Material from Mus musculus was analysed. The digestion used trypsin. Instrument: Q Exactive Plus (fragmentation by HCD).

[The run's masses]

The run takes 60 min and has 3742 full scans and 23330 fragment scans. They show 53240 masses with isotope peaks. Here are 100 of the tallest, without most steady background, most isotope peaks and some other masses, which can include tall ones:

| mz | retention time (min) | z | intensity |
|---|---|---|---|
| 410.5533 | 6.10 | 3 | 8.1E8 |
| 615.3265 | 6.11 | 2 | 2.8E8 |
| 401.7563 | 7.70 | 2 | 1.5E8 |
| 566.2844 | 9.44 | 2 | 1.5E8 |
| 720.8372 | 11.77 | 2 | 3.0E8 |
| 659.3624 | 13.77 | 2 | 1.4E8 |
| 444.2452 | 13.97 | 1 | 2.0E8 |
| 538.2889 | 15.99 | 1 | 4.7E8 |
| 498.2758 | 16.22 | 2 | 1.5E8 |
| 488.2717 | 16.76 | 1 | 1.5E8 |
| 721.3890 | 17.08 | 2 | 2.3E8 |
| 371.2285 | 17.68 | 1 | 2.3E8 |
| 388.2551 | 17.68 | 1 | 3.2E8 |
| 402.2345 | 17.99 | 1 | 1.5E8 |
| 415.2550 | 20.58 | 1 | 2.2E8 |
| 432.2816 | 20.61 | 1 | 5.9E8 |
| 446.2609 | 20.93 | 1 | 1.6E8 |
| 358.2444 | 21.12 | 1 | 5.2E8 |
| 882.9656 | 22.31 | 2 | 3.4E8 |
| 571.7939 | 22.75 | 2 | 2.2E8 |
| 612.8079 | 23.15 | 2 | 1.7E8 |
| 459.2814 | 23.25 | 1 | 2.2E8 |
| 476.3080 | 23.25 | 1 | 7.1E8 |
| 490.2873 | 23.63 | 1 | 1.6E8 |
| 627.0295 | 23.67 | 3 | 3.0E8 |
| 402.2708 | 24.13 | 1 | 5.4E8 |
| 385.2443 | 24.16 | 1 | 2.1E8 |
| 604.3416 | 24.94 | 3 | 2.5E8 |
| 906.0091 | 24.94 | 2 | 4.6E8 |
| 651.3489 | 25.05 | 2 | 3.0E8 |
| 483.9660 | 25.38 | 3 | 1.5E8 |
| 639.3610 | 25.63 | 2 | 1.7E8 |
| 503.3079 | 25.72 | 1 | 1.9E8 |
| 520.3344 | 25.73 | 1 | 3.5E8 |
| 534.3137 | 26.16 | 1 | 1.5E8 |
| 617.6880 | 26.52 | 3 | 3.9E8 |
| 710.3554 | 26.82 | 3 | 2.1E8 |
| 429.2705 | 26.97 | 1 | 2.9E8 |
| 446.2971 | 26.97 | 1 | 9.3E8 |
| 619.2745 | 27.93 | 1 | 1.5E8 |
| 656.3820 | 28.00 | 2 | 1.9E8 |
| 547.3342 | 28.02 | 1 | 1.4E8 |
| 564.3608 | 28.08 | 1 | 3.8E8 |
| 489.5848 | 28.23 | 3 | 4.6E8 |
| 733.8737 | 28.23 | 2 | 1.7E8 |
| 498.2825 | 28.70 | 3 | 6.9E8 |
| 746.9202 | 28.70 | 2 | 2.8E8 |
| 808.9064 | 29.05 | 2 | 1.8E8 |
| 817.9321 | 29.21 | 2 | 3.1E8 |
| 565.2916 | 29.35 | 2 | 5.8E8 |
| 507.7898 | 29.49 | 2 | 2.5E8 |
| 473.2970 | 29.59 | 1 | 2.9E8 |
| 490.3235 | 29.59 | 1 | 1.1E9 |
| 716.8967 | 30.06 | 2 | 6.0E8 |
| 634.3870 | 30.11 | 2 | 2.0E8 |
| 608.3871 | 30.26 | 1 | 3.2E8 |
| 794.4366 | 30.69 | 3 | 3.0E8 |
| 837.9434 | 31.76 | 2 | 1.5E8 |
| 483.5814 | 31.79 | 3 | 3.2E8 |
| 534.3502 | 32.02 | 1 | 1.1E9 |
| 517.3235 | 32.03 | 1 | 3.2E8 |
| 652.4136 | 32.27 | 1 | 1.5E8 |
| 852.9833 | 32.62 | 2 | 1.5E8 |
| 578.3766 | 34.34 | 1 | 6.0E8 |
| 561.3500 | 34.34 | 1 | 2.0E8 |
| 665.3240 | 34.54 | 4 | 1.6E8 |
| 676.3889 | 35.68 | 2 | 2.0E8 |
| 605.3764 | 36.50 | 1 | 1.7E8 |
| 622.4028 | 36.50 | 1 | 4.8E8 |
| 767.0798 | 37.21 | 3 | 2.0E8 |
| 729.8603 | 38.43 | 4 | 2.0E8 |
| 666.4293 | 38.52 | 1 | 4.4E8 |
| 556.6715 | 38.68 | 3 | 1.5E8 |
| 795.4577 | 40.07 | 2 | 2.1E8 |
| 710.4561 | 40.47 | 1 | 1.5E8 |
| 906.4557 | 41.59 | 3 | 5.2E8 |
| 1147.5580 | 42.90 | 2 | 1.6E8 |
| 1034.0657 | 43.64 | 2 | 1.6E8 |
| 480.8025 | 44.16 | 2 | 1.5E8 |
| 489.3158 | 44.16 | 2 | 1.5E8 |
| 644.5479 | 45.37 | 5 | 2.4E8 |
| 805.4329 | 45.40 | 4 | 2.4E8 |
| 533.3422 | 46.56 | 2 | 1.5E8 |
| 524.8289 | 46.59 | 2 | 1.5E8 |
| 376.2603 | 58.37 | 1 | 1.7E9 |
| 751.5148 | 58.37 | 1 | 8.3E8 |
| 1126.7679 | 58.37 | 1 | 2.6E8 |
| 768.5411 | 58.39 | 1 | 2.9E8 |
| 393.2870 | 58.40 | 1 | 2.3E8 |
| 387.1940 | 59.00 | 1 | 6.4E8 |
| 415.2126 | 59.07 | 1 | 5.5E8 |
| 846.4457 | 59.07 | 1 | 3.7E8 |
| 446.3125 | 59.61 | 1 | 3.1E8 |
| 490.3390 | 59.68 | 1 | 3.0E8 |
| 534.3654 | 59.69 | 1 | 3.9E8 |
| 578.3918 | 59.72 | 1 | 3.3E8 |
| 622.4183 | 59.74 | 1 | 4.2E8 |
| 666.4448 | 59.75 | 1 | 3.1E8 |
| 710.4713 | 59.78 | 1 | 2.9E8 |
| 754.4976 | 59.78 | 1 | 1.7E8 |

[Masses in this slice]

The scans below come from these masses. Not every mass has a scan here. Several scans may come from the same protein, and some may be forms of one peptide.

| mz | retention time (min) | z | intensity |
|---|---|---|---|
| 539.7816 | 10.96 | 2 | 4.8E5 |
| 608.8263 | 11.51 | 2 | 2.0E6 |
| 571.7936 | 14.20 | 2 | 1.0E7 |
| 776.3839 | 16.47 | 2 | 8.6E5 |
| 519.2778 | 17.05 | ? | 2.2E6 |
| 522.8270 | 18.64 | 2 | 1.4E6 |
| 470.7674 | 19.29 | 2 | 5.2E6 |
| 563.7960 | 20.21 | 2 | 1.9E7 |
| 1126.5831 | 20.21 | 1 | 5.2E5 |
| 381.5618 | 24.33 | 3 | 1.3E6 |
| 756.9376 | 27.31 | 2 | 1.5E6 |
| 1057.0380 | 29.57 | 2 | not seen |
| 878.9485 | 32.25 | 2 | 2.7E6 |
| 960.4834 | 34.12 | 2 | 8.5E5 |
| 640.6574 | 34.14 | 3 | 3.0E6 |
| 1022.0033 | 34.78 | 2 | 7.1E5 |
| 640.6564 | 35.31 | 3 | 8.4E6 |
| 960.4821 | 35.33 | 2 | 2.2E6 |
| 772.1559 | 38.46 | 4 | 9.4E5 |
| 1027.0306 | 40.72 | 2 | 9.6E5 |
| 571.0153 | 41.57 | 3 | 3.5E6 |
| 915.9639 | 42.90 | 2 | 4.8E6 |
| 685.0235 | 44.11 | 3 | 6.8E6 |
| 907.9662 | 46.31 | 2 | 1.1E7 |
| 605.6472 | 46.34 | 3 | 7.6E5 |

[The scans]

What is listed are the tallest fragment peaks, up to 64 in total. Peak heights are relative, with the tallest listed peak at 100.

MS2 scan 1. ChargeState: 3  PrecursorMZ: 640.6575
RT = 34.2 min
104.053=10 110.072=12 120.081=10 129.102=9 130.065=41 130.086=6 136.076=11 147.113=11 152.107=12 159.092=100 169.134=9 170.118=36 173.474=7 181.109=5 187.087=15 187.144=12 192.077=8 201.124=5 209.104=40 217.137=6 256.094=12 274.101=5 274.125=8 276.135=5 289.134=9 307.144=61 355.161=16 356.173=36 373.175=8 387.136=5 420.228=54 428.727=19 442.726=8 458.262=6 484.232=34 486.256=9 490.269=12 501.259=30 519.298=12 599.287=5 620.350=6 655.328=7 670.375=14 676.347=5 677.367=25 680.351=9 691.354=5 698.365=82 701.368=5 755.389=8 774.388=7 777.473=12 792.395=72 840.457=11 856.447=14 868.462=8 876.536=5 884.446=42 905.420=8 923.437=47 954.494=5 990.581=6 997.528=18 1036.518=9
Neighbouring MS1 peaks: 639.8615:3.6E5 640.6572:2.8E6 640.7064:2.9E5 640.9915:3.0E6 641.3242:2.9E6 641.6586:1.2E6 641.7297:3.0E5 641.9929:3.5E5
Identified fragments: 147.113 y1, 307.144 y2, 420.228 y3, 519.298 y4, 620.350 y5, 677.367 y6, 792.395 y7, 923.437 y8, 1036.518 y9, 209.104 b2, 356.173 b3, 484.232 b4, 698.365 b5, 884.446 b6, 442.726 b6^2, 997.528 b7, 129.102 y1-H2O, 130.086 y1-NH3, 289.134 y2-H2O, 774.388 y7-H2O, 905.420 y8-H2O, 680.351 b5-H2O, 181.109 a2, 856.447 a6, 201.124 int TV, 274.125 int LC[Carbamidomethyl], 276.135 int FQ, 373.175 int DGTV, 490.269 int FQK[hydroxyisobutyryl], 676.347 int FQK[hydroxyisobutyryl]W, 104.053 imm(M), 110.072 imm(H), 120.081 imm(F), 159.092 imm(W)
Suggested sequence: AHFQK[hydroxyisobutyryl]WLMDGTVLC[Carbamidomethyl]K
Reliability: good
Also possible: none
Source protein: Transgelin-3 (Tagln3, Q9R1Q8)

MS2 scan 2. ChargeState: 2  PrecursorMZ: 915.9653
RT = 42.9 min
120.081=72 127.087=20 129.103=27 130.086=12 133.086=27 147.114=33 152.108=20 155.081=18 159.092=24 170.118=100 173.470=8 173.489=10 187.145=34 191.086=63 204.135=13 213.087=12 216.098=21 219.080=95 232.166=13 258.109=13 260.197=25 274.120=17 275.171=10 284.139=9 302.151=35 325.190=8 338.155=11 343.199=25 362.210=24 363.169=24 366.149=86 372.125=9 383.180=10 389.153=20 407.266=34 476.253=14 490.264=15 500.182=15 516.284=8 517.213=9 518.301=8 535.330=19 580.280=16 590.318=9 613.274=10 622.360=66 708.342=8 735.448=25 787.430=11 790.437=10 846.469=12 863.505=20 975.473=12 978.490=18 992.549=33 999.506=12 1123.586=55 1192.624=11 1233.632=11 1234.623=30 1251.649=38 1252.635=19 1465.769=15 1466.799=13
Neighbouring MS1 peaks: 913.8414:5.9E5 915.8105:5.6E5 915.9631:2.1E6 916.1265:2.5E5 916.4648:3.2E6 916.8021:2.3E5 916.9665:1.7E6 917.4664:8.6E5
Identified fragments: 147.114 y1, 260.197 y2, 407.266 y3, 535.330 y4, 622.360 y5, 735.448 y6, 863.505 y7, 992.549 y8, 1123.586 y9, 1251.649 y10, 1465.769 y11, 219.080 b2, 366.149 b3, 580.280 b4, 708.342 b5, 129.103 y1-H2O, 130.086 y1-NH3, 518.301 y4-NH3, 846.469 y7-NH3, 1233.632 y10-H2O, 1234.623 y10-NH3, 155.081 b2-CH4SO, 302.151 b3-CH4SO, 516.284 b4-CH4SO, 191.086 a2, 338.155 a3, 216.098 int SQ, 258.109 int EQ, 343.199 int K[hydroxyisobutyryl]Q, 362.210 int FK[hydroxyisobutyryl], 363.169 int SQF, 389.153 int QME, 476.253 int ISQF, 490.264 int FK[hydroxyisobutyryl]Q, 517.213 int QMEQ, 120.081 imm(F)
Suggested sequence: M[Oxidation]AFK[hydroxyisobutyryl]QMEQISQFLK
Reliability: good
Also possible: none
Source protein: Transgelin-3 (Tagln3, Q9R1Q8)

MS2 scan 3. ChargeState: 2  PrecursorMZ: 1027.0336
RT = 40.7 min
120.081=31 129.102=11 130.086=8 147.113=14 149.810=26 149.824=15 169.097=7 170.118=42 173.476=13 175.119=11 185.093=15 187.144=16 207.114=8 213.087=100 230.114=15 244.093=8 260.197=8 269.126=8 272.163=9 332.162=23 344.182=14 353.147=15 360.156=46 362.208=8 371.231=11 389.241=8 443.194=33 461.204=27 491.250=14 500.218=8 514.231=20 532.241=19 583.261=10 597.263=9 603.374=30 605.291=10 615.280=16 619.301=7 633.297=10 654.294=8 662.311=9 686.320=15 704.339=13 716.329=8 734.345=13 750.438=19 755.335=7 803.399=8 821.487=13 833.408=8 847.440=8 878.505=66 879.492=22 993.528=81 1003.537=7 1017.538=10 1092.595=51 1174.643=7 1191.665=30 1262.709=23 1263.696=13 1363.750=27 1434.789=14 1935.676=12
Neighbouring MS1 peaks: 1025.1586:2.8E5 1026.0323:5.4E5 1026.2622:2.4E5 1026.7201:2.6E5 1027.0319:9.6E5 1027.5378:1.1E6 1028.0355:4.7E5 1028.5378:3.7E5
Identified fragments: 147.113 y1, 260.197 y2, 389.241 y3, 603.374 y4, 750.438 y5, 821.487 y6, 878.505 y7, 993.528 y8, 1092.595 y9, 1191.665 y10, 1262.709 y11, 1363.750 y12, 1434.789 y13, 129.102 y1-H2O, 130.086 y1-NH3, 371.231 y3-H2O, 1174.643 y10-NH3, 353.147 b4-H2O, 500.218 b5-H2O, 244.093 int DGA, 272.163 int TAV, 360.156 int PDF, 461.204 int PDFT, 491.250 int FK[hydroxyisobutyryl]E, 532.241 int PDFTA, 120.081 imm(F)
Suggested sequence: SAPDFTATAVVDGAFK[hydroxyisobutyryl]EIK
Reliability: good
Also possible: none
Source protein: Peroxiredoxin-2 (Prdx2, Q61171)

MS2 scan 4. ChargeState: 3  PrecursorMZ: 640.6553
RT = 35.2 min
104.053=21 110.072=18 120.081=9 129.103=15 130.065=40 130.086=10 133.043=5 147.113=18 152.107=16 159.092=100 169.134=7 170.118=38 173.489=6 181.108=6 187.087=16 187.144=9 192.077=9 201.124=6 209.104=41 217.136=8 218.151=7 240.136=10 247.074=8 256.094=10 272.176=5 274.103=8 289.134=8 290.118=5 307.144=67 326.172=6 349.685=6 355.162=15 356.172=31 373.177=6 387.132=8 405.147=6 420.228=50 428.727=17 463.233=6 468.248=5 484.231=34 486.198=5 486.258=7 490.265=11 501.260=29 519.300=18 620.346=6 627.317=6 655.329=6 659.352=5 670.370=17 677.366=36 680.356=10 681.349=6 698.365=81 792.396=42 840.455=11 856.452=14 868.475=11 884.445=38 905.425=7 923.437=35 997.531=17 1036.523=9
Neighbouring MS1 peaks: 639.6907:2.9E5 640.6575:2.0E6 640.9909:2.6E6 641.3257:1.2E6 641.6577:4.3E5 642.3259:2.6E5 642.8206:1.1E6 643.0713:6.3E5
Same precursor as scan 1. Shared peaks include scan 1's y2, y3, y4, y5, y6, y7, y8 and y9.
Identified fragments: 147.113 y1, 307.144 y2, 420.228 y3, 519.300 y4, 620.346 y5, 677.366 y6, 792.396 y7, 923.437 y8, 1036.523 y9, 209.104 b2, 356.172 b3, 484.231 b4, 698.365 b5, 349.685 b5^2, 884.445 b6, 997.531 b7, 129.103 y1-H2O, 130.086 y1-NH3, 289.134 y2-H2O, 290.118 y2-NH3, 659.352 y6-H2O, 905.425 y8-H2O, 680.356 b5-H2O, 490.265 b7-H2O^2, 181.108 a2, 670.370 a5, 856.452 a6, 201.124 int TV, 247.074 int MD, 256.094 int DGT-H2O, 274.103 int DGT, 405.147 int MDGT, 104.053 imm(M), 110.072 imm(H), 120.081 imm(F), 133.043 imm(C(cam)), 159.092 imm(W)
Suggested sequence: AHFQK[hydroxyisobutyryl]WLMDGTVLC[Carbamidomethyl]K
Reliability: good
Also possible: none
Source protein: Transgelin-3 (Tagln3, Q9R1Q8)

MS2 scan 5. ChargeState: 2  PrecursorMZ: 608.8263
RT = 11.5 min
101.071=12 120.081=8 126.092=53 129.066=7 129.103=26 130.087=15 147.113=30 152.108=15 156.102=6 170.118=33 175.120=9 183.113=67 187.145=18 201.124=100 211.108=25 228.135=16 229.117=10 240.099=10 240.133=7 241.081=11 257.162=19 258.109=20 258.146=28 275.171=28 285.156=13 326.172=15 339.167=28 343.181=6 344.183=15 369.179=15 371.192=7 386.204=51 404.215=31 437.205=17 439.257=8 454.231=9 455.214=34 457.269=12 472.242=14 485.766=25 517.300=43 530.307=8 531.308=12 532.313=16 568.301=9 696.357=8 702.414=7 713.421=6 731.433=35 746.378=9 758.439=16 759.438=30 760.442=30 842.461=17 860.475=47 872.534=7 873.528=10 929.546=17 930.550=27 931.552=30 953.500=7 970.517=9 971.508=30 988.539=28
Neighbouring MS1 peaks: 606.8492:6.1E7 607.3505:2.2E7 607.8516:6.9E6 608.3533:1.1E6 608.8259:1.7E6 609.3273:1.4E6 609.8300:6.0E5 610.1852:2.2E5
Identified fragments: 147.113 y1, 275.171 y2, 404.215 y3, 517.300 y4, 731.433 y5, 860.475 y6, 988.539 y7, 229.117 b2, 129.103 y1-H2O, 130.087 y1-NH3, 257.162 y2-H2O, 258.146 y2-NH3, 386.204 y3-H2O, 713.421 y5-H2O, 842.461 y6-H2O, 970.517 y7-H2O, 971.508 y7-NH3, 485.766 y7-H2O^2, 211.108 b2-H2O, 339.167 b3-H2O, 201.124 a2, 228.135 int VQ, 240.099 int QE-H2O, 258.109 int QE, 326.172 int EK[hydroxyisobutyryl]-H2O, 344.183 int EK[hydroxyisobutyryl], 371.192 int IEQ, 439.257 int EK[hydroxyisobutyryl]I-H2O, 454.231 int QEK[hydroxyisobutyryl]-H2O, 457.269 int EK[hydroxyisobutyryl]I, 472.242 int QEK[hydroxyisobutyryl], 101.071 imm(Q)
Suggested sequence: EVQEK[hydroxyisobutyryl]IEQK
Reliability: good
Also possible: none
Source protein: Transgelin-3 (Tagln3, Q9R1Q8)

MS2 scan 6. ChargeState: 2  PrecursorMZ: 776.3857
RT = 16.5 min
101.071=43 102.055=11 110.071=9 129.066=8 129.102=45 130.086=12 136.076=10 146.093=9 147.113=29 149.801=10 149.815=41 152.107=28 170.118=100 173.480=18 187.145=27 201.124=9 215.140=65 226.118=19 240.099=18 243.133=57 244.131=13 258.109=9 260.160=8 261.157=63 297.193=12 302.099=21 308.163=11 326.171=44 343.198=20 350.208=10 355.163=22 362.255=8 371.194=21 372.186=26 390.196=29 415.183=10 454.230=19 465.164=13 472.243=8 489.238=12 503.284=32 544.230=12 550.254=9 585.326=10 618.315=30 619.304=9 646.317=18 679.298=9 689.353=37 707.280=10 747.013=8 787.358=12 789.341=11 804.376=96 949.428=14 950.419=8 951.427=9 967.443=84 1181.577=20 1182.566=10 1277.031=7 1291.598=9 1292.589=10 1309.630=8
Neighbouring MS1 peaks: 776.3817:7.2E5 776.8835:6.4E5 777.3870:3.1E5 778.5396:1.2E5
Identified fragments: 147.113 y1, 261.157 y2, 390.196 y3, 503.284 y4, 618.315 y5, 689.353 y6, 804.376 y7, 967.443 y8, 1181.577 y9, 1309.630 y10, 243.133 b2, 371.194 b3, 585.326 b4, 1291.598 b10, 646.317 b10^2, 129.102 y1-H2O, 130.086 y1-NH3, 244.131 y2-NH3, 372.186 y3-H2O, 787.358 y7-NH3, 949.428 y8-H2O, 950.419 y8-NH3, 1292.589 y10-NH3, 215.140 a2, 343.198 a3, 240.099 int EQ-H2O, 258.109 int EQ, 302.099 int DAD, 415.183 int DADL, 454.230 int EQK[hydroxyisobutyryl]-H2O, 465.164 int YDAD, 472.243 int EQK[hydroxyisobutyryl], 101.071 imm(Q), 102.055 imm(E), 136.076 imm(Y), 951.427 y8-NH3 M+1
Suggested sequence: IEQK[hydroxyisobutyryl]YDADLENK
Reliability: good
Also possible: none
Source protein: Transgelin-3 (Tagln3, Q9R1Q8)

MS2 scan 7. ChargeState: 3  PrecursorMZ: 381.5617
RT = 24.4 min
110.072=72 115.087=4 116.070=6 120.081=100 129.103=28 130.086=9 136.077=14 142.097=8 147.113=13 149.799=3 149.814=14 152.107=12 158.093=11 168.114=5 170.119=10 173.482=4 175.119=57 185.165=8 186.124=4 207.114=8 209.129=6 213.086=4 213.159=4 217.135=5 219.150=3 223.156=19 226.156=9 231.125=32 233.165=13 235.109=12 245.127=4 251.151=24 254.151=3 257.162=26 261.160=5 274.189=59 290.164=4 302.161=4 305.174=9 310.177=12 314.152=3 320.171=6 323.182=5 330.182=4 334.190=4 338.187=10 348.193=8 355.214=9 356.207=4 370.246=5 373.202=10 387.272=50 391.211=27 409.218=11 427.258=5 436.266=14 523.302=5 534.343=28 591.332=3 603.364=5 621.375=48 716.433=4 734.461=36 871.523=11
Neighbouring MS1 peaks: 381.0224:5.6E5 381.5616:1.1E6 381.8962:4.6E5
Identified fragments: 175.119 y1, 274.189 y2, 387.272 y3, 534.343 y4, 621.375 y5, 734.461 y6, 871.523 y7, 436.266 y7^2, 409.218 b3, 305.174 b5^2, 158.093 y1-NH3, 257.162 y2-NH3, 370.246 y3-NH3, 603.364 y5-H2O, 427.258 y7-H2O^2, 254.151 b2-H2O, 391.211 b3-H2O, 591.332 b5-H2O, 185.165 int IV-CO, 207.114 int SF-CO, 213.159 int IV, 223.156 int HL-CO, 233.165 int FI-CO, 235.109 int SF, 251.151 int HL, 261.160 int FI, 320.171 int HLS-H2O, 330.182 int LSF-H2O, 338.187 int HLS, 348.193 int LSF, 110.072 imm(H), 120.081 imm(F)
Suggested sequence: GK[hydroxyisobutyryl]HLSFIVR
Reliability: good
Also possible: none
Source protein: Ubiquitin carboxyl-terminal hydrolase 9X (Usp9x, P70398)

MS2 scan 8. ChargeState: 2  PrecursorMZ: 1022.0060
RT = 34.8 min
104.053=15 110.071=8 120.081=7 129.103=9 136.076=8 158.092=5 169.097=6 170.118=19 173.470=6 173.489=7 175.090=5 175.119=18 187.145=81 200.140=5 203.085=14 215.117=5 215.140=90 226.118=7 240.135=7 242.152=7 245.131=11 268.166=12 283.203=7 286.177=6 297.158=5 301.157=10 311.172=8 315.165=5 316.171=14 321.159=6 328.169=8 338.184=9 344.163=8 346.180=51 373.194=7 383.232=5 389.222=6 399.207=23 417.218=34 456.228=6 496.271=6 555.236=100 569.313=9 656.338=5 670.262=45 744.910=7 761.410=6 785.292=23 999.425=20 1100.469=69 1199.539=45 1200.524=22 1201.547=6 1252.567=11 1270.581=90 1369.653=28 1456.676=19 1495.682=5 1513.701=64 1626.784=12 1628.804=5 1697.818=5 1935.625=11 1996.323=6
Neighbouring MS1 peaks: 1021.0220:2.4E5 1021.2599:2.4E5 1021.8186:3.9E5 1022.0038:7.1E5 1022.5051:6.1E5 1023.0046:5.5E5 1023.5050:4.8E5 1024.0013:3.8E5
Identified fragments: 175.119 y1, 338.184 y2, 555.236 y4, 670.262 y5, 785.292 y6, 999.425 y7, 1100.469 y8, 1199.539 y9, 1270.581 y10, 1369.653 y11, 1456.676 y12, 1513.701 y13, 1626.784 y14, 1697.818 y15, 215.140 b2, 346.180 b3, 417.218 b4, 158.092 y1-NH3, 321.159 y2-NH3, 1252.567 y10-H2O, 1495.682 y13-H2O, 328.169 b3-H2O, 399.207 b4-H2O, 569.313 b6-H2O, 656.338 b7-H2O, 187.145 a2, 389.222 a4, 175.090 int MA-CO, 203.085 int MA, 242.152 int ALG, 245.131 int LM, 315.165 int GSVA, 316.171 int LMA, 373.194 int MALG, 104.053 imm(M), 136.076 imm(Y)
Suggested sequence: TLMALGSVAVTK[hydroxyisobutyryl]DDGC[Carbamidomethyl]YR
Reliability: good
Also possible: none
Source protein: Transgelin-3 (Tagln3, Q9R1Q8)

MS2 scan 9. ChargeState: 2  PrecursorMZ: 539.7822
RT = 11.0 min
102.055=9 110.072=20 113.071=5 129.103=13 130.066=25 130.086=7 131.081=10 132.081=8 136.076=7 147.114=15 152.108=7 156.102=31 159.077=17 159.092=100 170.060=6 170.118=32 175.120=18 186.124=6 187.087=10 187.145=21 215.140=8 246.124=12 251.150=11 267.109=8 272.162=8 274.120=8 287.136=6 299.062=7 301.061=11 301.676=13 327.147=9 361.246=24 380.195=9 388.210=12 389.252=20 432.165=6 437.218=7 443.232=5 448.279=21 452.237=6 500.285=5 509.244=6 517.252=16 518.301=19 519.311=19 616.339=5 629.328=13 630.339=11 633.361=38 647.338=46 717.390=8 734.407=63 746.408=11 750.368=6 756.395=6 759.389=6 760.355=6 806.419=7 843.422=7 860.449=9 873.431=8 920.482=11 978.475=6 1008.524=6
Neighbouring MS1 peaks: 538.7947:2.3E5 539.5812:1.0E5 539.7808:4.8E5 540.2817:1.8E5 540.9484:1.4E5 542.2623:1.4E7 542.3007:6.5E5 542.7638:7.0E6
Identified fragments: 147.114 y1, 361.246 y2, 448.279 y3, 519.311 y4, 633.361 y5, 734.407 y6, 920.482 y7, 159.077 b2, 129.103 y1-H2O, 130.086 y1-NH3, 452.237 y7-NH3^2, 327.147 b3-H2O, 131.081 a2, 287.136 int TNA, 159.092 imm(W)
Suggested sequence: ASWTNASK[hydroxyisobutyryl]K
Reliability: good
Also possible: none
Source protein: Ubiquitin carboxyl-terminal hydrolase 9X (Usp9x, P70398) (or a close relative)

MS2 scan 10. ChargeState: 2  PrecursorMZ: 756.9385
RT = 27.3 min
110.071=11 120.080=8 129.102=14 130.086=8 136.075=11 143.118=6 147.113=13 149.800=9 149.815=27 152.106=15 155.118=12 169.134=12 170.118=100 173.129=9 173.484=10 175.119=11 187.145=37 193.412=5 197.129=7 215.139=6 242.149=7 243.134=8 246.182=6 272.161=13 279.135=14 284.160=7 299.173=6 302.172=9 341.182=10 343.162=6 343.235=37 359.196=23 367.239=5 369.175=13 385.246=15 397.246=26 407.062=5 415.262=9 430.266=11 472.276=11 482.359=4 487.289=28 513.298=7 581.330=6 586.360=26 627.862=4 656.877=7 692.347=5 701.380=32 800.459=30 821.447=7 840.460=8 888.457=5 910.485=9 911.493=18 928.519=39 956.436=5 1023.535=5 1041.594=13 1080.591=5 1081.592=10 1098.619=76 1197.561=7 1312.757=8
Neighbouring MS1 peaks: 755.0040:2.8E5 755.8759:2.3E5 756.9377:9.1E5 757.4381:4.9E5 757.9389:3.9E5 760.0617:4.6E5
Identified fragments: 147.113 y1, 246.182 y2, 343.235 y3, 430.266 y4, 487.289 y5, 586.360 y6, 701.380 y7, 800.459 y8, 928.519 y9, 1041.594 y10, 1098.619 y11, 1312.757 y12, 656.877 y12^2, 415.262 b3, 472.276 b4, 129.102 y1-H2O, 130.086 y1-NH3, 911.493 y9-NH3, 1080.591 y11-H2O, 1081.592 y11-NH3, 397.246 b3-H2O, 910.485 b8-NH3, 173.129 a2, 169.134 int PV-CO, 197.129 int PV, 242.149 int LQ, 272.161 int K[hydroxyisobutyryl]G, 284.160 int SPV, 299.173 int GLQ, 302.172 int SK[hydroxyisobutyryl], 341.182 int VGSP, 343.162 int QVD, 359.196 int SK[hydroxyisobutyryl]G, 385.246 int K[hydroxyisobutyryl]GL
Suggested sequence: LSK[hydroxyisobutyryl]GLQVDVGSPVK
Reliability: good
Also possible: none
Source protein: Ubiquitin carboxyl-terminal hydrolase CYLD (Cyld, Q80TQ2)

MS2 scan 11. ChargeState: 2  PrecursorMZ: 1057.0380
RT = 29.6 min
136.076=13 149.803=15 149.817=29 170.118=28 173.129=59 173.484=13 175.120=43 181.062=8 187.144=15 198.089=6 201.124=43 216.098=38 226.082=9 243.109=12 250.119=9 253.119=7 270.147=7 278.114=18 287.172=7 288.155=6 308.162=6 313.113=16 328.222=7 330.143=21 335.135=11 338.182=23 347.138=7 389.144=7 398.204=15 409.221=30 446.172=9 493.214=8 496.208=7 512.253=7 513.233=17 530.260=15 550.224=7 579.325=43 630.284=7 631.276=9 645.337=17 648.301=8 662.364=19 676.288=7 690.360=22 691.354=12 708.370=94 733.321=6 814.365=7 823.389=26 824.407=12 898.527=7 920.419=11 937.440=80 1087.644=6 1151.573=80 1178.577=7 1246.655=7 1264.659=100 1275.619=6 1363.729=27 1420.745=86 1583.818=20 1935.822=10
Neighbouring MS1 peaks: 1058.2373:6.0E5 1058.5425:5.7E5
Identified fragments: 175.120 y1, 338.182 y2, 409.221 y3, 579.325 y5, 708.370 y6, 823.389 y7, 937.440 y8, 1151.573 y9, 1264.659 y10, 1363.729 y11, 1420.745 y12, 1583.818 y13, 201.124 b2, 288.155 b3, 530.260 b5, 690.360 y6-H2O, 920.419 y8-NH3, 1246.655 y10-H2O, 270.147 b3-H2O, 398.204 b4-H2O, 512.253 b5-H2O, 513.233 b5-NH3, 676.288 b6-NH3, 733.321 b7-NH3, 173.129 a2, 198.089 int SQ-H2O, 216.098 int SQ, 243.109 int QN, 250.119 int NY-CO, 278.114 int NY, 328.222 int LK[hydroxyisobutyryl], 330.143 int SQN, 335.135 int NYG, 136.076 imm(Y)
Suggested sequence: SLSQNYGVLK[hydroxyisobutyryl]NDEGIAYR
Reliability: good
Also possible: none
Source protein: Peroxiredoxin-2 (Prdx2, Q61171)

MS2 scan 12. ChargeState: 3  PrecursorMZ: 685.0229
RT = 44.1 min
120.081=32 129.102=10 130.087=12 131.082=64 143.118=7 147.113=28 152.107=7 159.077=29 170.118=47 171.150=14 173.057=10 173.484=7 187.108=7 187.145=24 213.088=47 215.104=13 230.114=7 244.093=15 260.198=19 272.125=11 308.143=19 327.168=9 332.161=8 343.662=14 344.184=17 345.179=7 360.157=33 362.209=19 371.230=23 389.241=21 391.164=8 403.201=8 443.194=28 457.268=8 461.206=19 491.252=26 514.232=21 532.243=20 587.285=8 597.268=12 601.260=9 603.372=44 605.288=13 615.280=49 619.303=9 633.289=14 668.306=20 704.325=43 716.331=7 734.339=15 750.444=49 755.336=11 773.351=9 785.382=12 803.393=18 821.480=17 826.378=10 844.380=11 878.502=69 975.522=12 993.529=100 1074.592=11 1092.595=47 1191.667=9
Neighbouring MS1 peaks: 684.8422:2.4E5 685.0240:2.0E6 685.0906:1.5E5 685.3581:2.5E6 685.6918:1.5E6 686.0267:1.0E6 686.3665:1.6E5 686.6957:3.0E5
Same neutral mass as scan 3, in a different charge state, but 3 min later. Shared peaks include scan 3's y3, y4, y5, y6, y7, y8, y9 and y10.
Identified fragments: 147.113 y1, 260.198 y2, 389.241 y3, 603.372 y4, 750.444 y5, 821.480 y6, 878.502 y7, 993.529 y8, 1092.595 y9, 1191.667 y10, 159.077 b2, 129.102 y1-H2O, 130.087 y1-NH3, 371.230 y3-H2O, 975.522 y8-H2O, 1074.592 y9-H2O, 601.260 b6-H2O, 773.351 b8-H2O, 844.380 b9-H2O, 131.082 a2, 173.057 int DG, 187.108 int VD-CO, 213.088 int PD, 215.104 int VD, 244.093 int DGA, 272.125 int VDG, 344.184 int K[hydroxyisobutyryl]E, 345.179 int TATA, 360.157 int PDF, 362.209 int FK[hydroxyisobutyryl], 391.164 int DGAF, 457.268 int K[hydroxyisobutyryl]EI, 461.206 int PDFT, 491.252 int FK[hydroxyisobutyryl]E, 532.243 int PDFTA, 633.289 int PDFTAT, 120.081 imm(F)
Suggested sequence: SAPDFTATAVVDGAFK[hydroxyisobutyryl]EIK
Reliability: good
Also possible: none
Source protein: Peroxiredoxin-2 (Prdx2, Q61171)

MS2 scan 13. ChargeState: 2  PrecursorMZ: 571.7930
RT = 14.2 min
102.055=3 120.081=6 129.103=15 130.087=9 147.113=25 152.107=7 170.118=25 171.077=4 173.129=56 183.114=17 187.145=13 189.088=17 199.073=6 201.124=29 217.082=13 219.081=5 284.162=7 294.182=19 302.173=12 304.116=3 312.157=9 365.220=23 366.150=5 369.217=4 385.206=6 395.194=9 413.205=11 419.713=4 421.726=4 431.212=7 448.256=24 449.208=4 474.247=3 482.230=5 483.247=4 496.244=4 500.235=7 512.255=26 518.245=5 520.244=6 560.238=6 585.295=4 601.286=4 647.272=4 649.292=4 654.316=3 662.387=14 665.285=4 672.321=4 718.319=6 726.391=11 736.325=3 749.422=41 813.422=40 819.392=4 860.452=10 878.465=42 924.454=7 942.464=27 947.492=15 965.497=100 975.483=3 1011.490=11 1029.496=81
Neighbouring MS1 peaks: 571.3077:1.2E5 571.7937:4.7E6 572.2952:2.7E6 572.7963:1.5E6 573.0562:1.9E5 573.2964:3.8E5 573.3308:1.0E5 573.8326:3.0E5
Identified fragments: 147.113 y1, 294.182 y2, 365.220 y3, 512.255 y4, 726.391 y5, 813.422 y6, 942.464 y7, 1029.496 y8, 201.124 b2, 129.103 y1-H2O, 130.087 y1-NH3, 448.256 y4-CH4SO, 662.387 y5-CH4SO, 749.422 y6-CH4SO, 878.465 y7-CH4SO, 924.454 y7-H2O, 965.497 y8-CH4SO, 1011.490 y8-H2O, 183.114 b2-H2O, 312.157 b3-H2O, 173.129 a2, 302.173 a3, 189.088 int SE-CO, 199.073 int SE-H2O, 217.082 int SE, 219.081 int M[Oxidation]A, 304.116 int SES, 366.150 int M[Oxidation]AF, 413.205 int ESK[hydroxyisobutyryl]-H2O, 431.212 int ESK[hydroxyisobutyryl], 449.208 int SK[hydroxyisobutyryl]M[Oxidation], 518.245 int SESK[hydroxyisobutyryl], 520.244 int SK[hydroxyisobutyryl]M[Oxidation]A, 102.055 imm(E), 120.081 imm(F)
Suggested sequence: ISESK[hydroxyisobutyryl]M[Oxidation]AFK
Reliability: good
Also possible: none
Source protein: Transgelin-3 (Tagln3, Q9R1Q8)

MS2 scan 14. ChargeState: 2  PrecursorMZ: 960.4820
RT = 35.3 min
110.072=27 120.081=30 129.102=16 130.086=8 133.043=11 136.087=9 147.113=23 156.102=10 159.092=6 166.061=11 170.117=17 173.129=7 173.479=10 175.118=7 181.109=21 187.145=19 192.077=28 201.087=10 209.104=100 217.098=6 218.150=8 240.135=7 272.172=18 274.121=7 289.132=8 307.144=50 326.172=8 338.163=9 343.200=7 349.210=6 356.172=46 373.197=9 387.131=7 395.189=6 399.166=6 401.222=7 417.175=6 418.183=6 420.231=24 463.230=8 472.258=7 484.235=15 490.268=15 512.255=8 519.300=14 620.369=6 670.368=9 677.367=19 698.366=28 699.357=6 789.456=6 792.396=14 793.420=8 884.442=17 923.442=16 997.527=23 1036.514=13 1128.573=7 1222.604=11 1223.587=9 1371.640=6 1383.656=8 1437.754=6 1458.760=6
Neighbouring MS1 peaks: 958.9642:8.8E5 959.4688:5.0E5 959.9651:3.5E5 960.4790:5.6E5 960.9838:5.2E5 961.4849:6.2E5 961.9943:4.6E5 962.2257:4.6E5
Same neutral mass as scan 1, at another charge. Shared peaks include that scan's y1, y2, y3, y4, y6, y7, y8 and y9.
Identified fragments: 147.113 y1, 307.144 y2, 420.231 y3, 519.300 y4, 677.367 y6, 792.396 y7, 923.442 y8, 1036.514 y9, 1222.604 y10, 209.104 b2, 356.172 b3, 484.235 b4, 698.366 b5, 884.442 b6, 997.527 b7, 1128.573 b8, 129.102 y1-H2O, 130.086 y1-NH3, 289.132 y2-H2O, 338.163 b3-H2O, 490.268 b7-H2O^2, 1383.656 b11-H2O, 181.109 a2, 670.368 a5, 274.121 int LC[Carbamidomethyl], 343.200 int QK[hydroxyisobutyryl], 401.222 int K[hydroxyisobutyryl]W, 110.072 imm(H), 120.081 imm(F), 133.043 imm(C(cam)), 159.092 imm(W)
Suggested sequence: AHFQK[hydroxyisobutyryl]WLMDGTVLC[Carbamidomethyl]K
Reliability: good
Also possible: none
Source protein: Transgelin-3 (Tagln3, Q9R1Q8)

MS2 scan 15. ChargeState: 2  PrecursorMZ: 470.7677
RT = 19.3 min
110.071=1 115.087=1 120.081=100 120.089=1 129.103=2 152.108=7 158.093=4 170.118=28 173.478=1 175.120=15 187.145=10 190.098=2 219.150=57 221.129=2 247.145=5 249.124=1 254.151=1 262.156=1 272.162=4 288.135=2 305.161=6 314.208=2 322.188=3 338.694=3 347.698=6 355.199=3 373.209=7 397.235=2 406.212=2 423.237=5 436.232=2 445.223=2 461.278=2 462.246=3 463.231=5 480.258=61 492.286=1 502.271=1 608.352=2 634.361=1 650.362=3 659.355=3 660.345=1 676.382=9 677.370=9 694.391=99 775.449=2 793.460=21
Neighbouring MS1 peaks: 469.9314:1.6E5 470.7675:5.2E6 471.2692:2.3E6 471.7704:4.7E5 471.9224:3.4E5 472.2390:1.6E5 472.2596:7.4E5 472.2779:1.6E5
Identified fragments: 175.120 y1, 322.188 y2, 423.237 y3, 480.258 y4, 694.391 y5, 347.698 y5^2, 793.460 y6, 397.235 y6^2, 247.145 b2, 461.278 b3, 158.093 y1-NH3, 305.161 y2-NH3, 406.212 y3-NH3, 462.246 y4-H2O, 463.231 y4-NH3, 676.382 y5-H2O, 677.370 y5-NH3, 338.694 y5-H2O^2, 775.449 y6-H2O, 219.150 a2, 221.129 int TF-CO, 249.124 int TF, 272.162 int K[hydroxyisobutyryl]G, 314.208 int VK[hydroxyisobutyryl], 355.199 int K[hydroxyisobutyryl]GT-H2O, 373.209 int K[hydroxyisobutyryl]GT, 120.081 imm(F)
Suggested sequence: FVK[hydroxyisobutyryl]GTFR
Reliability: good
Also possible: none
Source protein: GTP-binding protein Di-Ras2 (Diras2, Q5PR73) (or a close relative)

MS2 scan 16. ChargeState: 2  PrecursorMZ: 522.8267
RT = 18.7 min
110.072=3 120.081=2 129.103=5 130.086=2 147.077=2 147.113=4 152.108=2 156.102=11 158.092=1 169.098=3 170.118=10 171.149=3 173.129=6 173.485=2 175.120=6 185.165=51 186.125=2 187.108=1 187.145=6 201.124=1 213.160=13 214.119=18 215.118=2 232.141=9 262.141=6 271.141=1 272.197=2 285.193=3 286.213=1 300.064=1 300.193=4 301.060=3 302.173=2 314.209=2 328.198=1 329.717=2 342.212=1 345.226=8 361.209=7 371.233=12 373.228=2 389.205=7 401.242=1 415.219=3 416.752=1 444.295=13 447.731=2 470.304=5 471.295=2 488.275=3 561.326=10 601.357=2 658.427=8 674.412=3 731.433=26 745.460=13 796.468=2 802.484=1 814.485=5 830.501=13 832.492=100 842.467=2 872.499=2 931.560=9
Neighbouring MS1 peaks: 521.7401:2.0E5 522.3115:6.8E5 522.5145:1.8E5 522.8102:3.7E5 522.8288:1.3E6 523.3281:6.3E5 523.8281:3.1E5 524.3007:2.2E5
Identified fragments: 175.120 y1, 232.141 y2, 345.226 y3, 444.295 y4, 658.427 y5, 329.717 y5^2, 745.460 y6, 832.492 y7, 416.752 y7^2, 931.560 y8, 213.160 b2, 300.193 b3, 601.357 b5, 158.092 y1-NH3, 328.198 y3-NH3, 814.485 y7-H2O, 185.165 a2, 272.197 a3, 169.098 int VS-H2O, 187.108 int VS, 286.213 int K[hydroxyisobutyryl]V-CO, 302.173 int SK[hydroxyisobutyryl], 314.209 int K[hydroxyisobutyryl]V, 389.205 int SSK[hydroxyisobutyryl], 401.242 int SK[hydroxyisobutyryl]V, 488.275 int VSSK[hydroxyisobutyryl]
Suggested sequence: LVSSK[hydroxyisobutyryl]VIGR
Reliability: good
Also possible: none
Source protein: Neurofibromin (Nf1, Q04690)

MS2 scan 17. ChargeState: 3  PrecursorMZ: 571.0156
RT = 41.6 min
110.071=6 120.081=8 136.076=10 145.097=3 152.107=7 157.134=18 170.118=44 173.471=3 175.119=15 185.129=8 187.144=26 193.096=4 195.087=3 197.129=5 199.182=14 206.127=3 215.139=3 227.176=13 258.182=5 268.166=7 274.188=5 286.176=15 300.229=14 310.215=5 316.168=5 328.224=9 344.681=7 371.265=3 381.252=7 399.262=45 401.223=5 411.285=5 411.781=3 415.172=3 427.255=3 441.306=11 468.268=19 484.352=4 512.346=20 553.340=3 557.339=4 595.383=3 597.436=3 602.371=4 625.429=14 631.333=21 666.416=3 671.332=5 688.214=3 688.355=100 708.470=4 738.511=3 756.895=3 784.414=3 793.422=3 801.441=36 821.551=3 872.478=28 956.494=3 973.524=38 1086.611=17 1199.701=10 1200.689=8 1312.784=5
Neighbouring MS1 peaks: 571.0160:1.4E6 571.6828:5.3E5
Identified fragments: 175.119 y1, 274.188 y2, 206.127 y3^2, 468.268 y4, 631.333 y5, 316.168 y5^2, 688.355 y6, 344.681 y6^2, 801.441 y7, 401.223 y7^2, 872.478 y8, 973.524 y9, 1086.611 y10, 1199.701 y11, 1312.784 y12, 185.129 b2, 399.262 b3, 512.346 b4, 625.429 b5, 738.511 b6, 671.332 y6-NH3, 784.414 y7-NH3, 956.494 y9-NH3, 381.252 b3-H2O, 821.551 b7-H2O, 411.285 b7-H2O^2, 157.134 a2, 371.265 a3, 484.352 a4, 597.436 a5, 187.144 int LT-CO, 195.087 int GH, 197.129 int LT-H2O, 199.182 int LL-CO, 215.139 int LT, 227.176 int LL, 258.182 int AK[hydroxyisobutyryl]-CO, 286.176 int AK[hydroxyisobutyryl], 300.229 int K[hydroxyisobutyryl]L-CO, 328.224 int K[hydroxyisobutyryl]L, 415.172 int GYGH, 441.306 int K[hydroxyisobutyryl]LL, 110.071 imm(H), 136.076 imm(Y)
Suggested sequence: IAK[hydroxyisobutyryl]LLLTAIGYGHVR
Reliability: good
Also possible: none
Source protein: Ubiquitin carboxyl-terminal hydrolase 9X (Usp9x, P70398)

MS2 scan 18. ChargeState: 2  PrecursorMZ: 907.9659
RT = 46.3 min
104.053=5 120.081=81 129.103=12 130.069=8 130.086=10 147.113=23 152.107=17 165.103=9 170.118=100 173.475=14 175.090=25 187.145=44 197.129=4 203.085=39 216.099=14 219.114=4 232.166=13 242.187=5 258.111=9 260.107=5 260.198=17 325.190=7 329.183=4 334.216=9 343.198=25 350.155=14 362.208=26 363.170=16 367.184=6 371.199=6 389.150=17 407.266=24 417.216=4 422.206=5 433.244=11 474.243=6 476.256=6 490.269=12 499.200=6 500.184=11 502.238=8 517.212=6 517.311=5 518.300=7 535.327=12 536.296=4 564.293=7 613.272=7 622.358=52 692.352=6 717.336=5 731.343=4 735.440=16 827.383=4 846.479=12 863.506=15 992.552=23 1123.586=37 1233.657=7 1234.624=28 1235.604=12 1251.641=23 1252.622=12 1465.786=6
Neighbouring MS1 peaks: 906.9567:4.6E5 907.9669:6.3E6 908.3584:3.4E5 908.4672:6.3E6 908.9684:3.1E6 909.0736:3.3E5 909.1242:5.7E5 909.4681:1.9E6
Compared with scan 2, the neutral mass is about 16.00 Da lighter. The peaks in common include scan 2's y4, y5, y6, y7, y8, y9, y10 and y11. Moved by the same mass: scan 2's b2 to 203.085, b3 to 350.155, b4 to 564.293, b5 to 692.352.
Identified fragments: 147.113 y1, 260.198 y2, 407.266 y3, 535.327 y4, 622.358 y5, 735.440 y6, 863.506 y7, 992.552 y8, 1123.586 y9, 1251.641 y10, 1465.786 y11, 203.085 b2, 350.155 b3, 564.293 b4, 692.352 b5, 129.103 y1-H2O, 130.086 y1-NH3, 242.187 y2-H2O, 518.300 y4-NH3, 846.479 y7-NH3, 1234.624 y10-NH3, 175.090 a2, 536.296 a4, 216.099 int SQ, 219.114 int AF, 258.111 int EQ, 260.107 int QM, 329.183 int QIS, 334.216 int FK[hydroxyisobutyryl]-CO, 343.198 int K[hydroxyisobutyryl]Q, 362.208 int FK[hydroxyisobutyryl], 363.170 int SQF, 389.150 int QME, 433.244 int AFK[hydroxyisobutyryl], 474.243 int K[hydroxyisobutyryl]QM, 476.256 int ISQF, 490.269 int FK[hydroxyisobutyryl]Q, 502.238 int MEQI, 517.212 int QMEQ, 104.053 imm(M), 120.081 imm(F)
Suggested sequence: MAFK[hydroxyisobutyryl]QMEQISQFLK
Reliability: good
Also possible: none
Source protein: Transgelin-3 (Tagln3, Q9R1Q8)

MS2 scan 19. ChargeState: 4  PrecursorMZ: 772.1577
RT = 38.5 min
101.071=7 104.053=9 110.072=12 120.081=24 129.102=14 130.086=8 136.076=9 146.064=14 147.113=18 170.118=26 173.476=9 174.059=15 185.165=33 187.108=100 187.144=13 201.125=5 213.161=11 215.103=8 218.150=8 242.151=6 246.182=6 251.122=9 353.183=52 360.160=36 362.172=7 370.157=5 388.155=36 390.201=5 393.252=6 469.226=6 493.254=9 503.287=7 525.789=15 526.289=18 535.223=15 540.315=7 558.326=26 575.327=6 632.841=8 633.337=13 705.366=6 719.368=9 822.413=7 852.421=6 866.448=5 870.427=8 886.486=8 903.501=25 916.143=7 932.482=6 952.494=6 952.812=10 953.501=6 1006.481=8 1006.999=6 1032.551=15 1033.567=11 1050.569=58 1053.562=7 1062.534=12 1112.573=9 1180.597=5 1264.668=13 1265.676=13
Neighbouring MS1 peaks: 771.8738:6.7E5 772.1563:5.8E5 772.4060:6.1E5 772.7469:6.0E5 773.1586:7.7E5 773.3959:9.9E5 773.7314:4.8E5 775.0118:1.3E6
Identified fragments: 147.113 y1, 246.182 y2, 393.252 y3, 866.448 y7, 1062.534 y16^2, 1180.597 y18^2, 213.161 b2, 1032.551 b17^2, 129.102 y1-H2O, 130.086 y1-NH3, 185.165 a2, 101.071 imm(Q), 104.053 imm(M), 110.072 imm(H), 120.081 imm(F)
Suggested sequence: VLQSIANHVLFTK[hydroxyisobutyryl]EEHMRPFNDFVK
Reliability: speculative
Also possible: none
Source protein: Neurofibromin (Nf1, Q04690), if the peptide is right

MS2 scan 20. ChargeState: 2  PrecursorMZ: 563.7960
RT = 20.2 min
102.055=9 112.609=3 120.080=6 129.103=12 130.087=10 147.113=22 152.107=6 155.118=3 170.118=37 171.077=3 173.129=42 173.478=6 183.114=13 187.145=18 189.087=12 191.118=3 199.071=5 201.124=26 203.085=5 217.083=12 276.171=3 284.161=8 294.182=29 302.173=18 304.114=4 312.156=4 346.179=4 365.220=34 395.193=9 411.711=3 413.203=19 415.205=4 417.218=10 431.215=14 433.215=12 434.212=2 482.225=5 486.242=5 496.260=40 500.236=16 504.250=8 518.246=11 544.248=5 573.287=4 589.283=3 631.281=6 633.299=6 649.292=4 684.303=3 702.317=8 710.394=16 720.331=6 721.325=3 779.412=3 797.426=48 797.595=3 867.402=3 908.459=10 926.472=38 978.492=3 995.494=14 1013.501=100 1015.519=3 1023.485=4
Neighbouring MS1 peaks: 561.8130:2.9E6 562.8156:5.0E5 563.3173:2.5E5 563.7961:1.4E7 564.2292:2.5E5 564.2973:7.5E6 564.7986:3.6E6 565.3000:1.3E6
Relative to scan 13, the neutral mass is about 15.99 Da lighter. Recurring here: scan 13's b2, y1, y2 and y3. Moved by the same mass: that scan's y4 to 496.260, y5 to 710.394, y6 to 797.426, y7 to 926.472, y8 to 1013.501.
Identified fragments: 147.113 y1, 294.182 y2, 365.220 y3, 496.260 y4, 710.394 y5, 797.426 y6, 926.472 y7, 1013.501 y8, 201.124 b2, 129.103 y1-H2O, 130.087 y1-NH3, 276.171 y2-H2O, 779.412 y6-H2O, 908.459 y7-H2O, 995.494 y8-H2O, 183.114 b2-H2O, 312.156 b3-H2O, 173.129 a2, 302.173 a3, 189.087 int SE-CO, 199.071 int SE-H2O, 203.085 int MA, 217.083 int SE, 304.114 int SES, 346.179 int K[hydroxyisobutyryl]M, 413.203 int ESK[hydroxyisobutyryl]-H2O, 415.205 int SK[hydroxyisobutyryl]M-H2O, 417.218 int K[hydroxyisobutyryl]MA, 431.215 int ESK[hydroxyisobutyryl], 433.215 int SK[hydroxyisobutyryl]M, 504.250 int SK[hydroxyisobutyryl]MA, 518.246 int SESK[hydroxyisobutyryl], 102.055 imm(E), 120.080 imm(F)
Suggested sequence: ISESK[hydroxyisobutyryl]MAFK
Reliability: good
Also possible: none
Source protein: Transgelin-3 (Tagln3, Q9R1Q8)

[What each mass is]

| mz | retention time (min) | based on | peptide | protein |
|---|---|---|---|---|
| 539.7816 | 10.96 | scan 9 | ASWTNASK[hydroxyisobutyryl]K | Usp9x (or a close relative) |
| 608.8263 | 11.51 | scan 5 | EVQEK[hydroxyisobutyryl]IEQK | Tagln3 |
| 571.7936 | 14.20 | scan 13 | ISESK[hydroxyisobutyryl]M[Oxidation]AFK | Tagln3 |
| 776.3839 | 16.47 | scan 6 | IEQK[hydroxyisobutyryl]YDADLENK | Tagln3 |
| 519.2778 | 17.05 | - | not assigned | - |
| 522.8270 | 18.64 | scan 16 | LVSSK[hydroxyisobutyryl]VIGR | Nf1 |
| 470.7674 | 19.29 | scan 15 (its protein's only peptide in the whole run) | FVK[hydroxyisobutyryl]GTFR | Diras2 (or a close relative) (rests on one peptide) |
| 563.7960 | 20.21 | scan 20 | ISESK[hydroxyisobutyryl]MAFK | Tagln3 |
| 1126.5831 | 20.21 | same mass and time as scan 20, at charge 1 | ISESK[hydroxyisobutyryl]MAFK | Tagln3 |
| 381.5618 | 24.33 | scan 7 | GK[hydroxyisobutyryl]HLSFIVR | Usp9x |
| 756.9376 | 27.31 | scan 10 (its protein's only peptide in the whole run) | LSK[hydroxyisobutyryl]GLQVDVGSPVK | Cyld (rests on one peptide) |
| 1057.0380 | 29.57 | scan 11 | SLSQNYGVLK[hydroxyisobutyryl]NDEGIAYR | Prdx2 |
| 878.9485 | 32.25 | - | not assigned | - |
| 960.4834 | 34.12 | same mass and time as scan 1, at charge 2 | AHFQK[hydroxyisobutyryl]WLMDGTVLC[Carbamidomethyl]K | Tagln3 |
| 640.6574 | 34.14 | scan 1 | AHFQK[hydroxyisobutyryl]WLMDGTVLC[Carbamidomethyl]K | Tagln3 |
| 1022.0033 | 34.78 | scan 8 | TLMALGSVAVTK[hydroxyisobutyryl]DDGC[Carbamidomethyl]YR | Tagln3 |
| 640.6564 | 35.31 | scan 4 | AHFQK[hydroxyisobutyryl]WLMDGTVLC[Carbamidomethyl]K | Tagln3 |
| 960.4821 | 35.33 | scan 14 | AHFQK[hydroxyisobutyryl]WLMDGTVLC[Carbamidomethyl]K | Tagln3 |
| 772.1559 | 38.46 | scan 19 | VLQSIANHVLFTK[hydroxyisobutyryl]EEHMRPFNDFVK (only a guess) | Nf1, if the peptide is right |
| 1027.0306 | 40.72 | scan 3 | SAPDFTATAVVDGAFK[hydroxyisobutyryl]EIK | Prdx2 |
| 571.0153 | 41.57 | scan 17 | IAK[hydroxyisobutyryl]LLLTAIGYGHVR | Usp9x |
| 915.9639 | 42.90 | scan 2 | M[Oxidation]AFK[hydroxyisobutyryl]QMEQISQFLK | Tagln3 |
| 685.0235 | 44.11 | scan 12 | SAPDFTATAVVDGAFK[hydroxyisobutyryl]EIK | Prdx2 |
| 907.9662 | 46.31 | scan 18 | MAFK[hydroxyisobutyryl]QMEQISQFLK | Tagln3 |
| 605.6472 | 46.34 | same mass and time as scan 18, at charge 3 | MAFK[hydroxyisobutyryl]QMEQISQFLK | Tagln3 |

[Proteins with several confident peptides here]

- Scans 1, 2, 4, 5, 6, 8, 13, 14, 18 and 20: 6 peptides of Transgelin-3 (Tagln3, Q9R1Q8). These scans cover residues 13-29, 50-64, 80-98 and 128-145 of its 199 residues.
- Scans 3, 11 and 12: 2 peptides of Peroxiredoxin-2 (Prdx2, Q61171). These scans cover residues 11-29 and 110-127 of its 198 residues.
- Scans 7, 9 and 17: 3 peptides of Ubiquitin carboxyl-terminal hydrolase 9X (Usp9x, P70398). These scans cover residues 474-482, 883-891 and 1154-1168 of its 2559 residues. 1 of the peptides could also come from a close relative.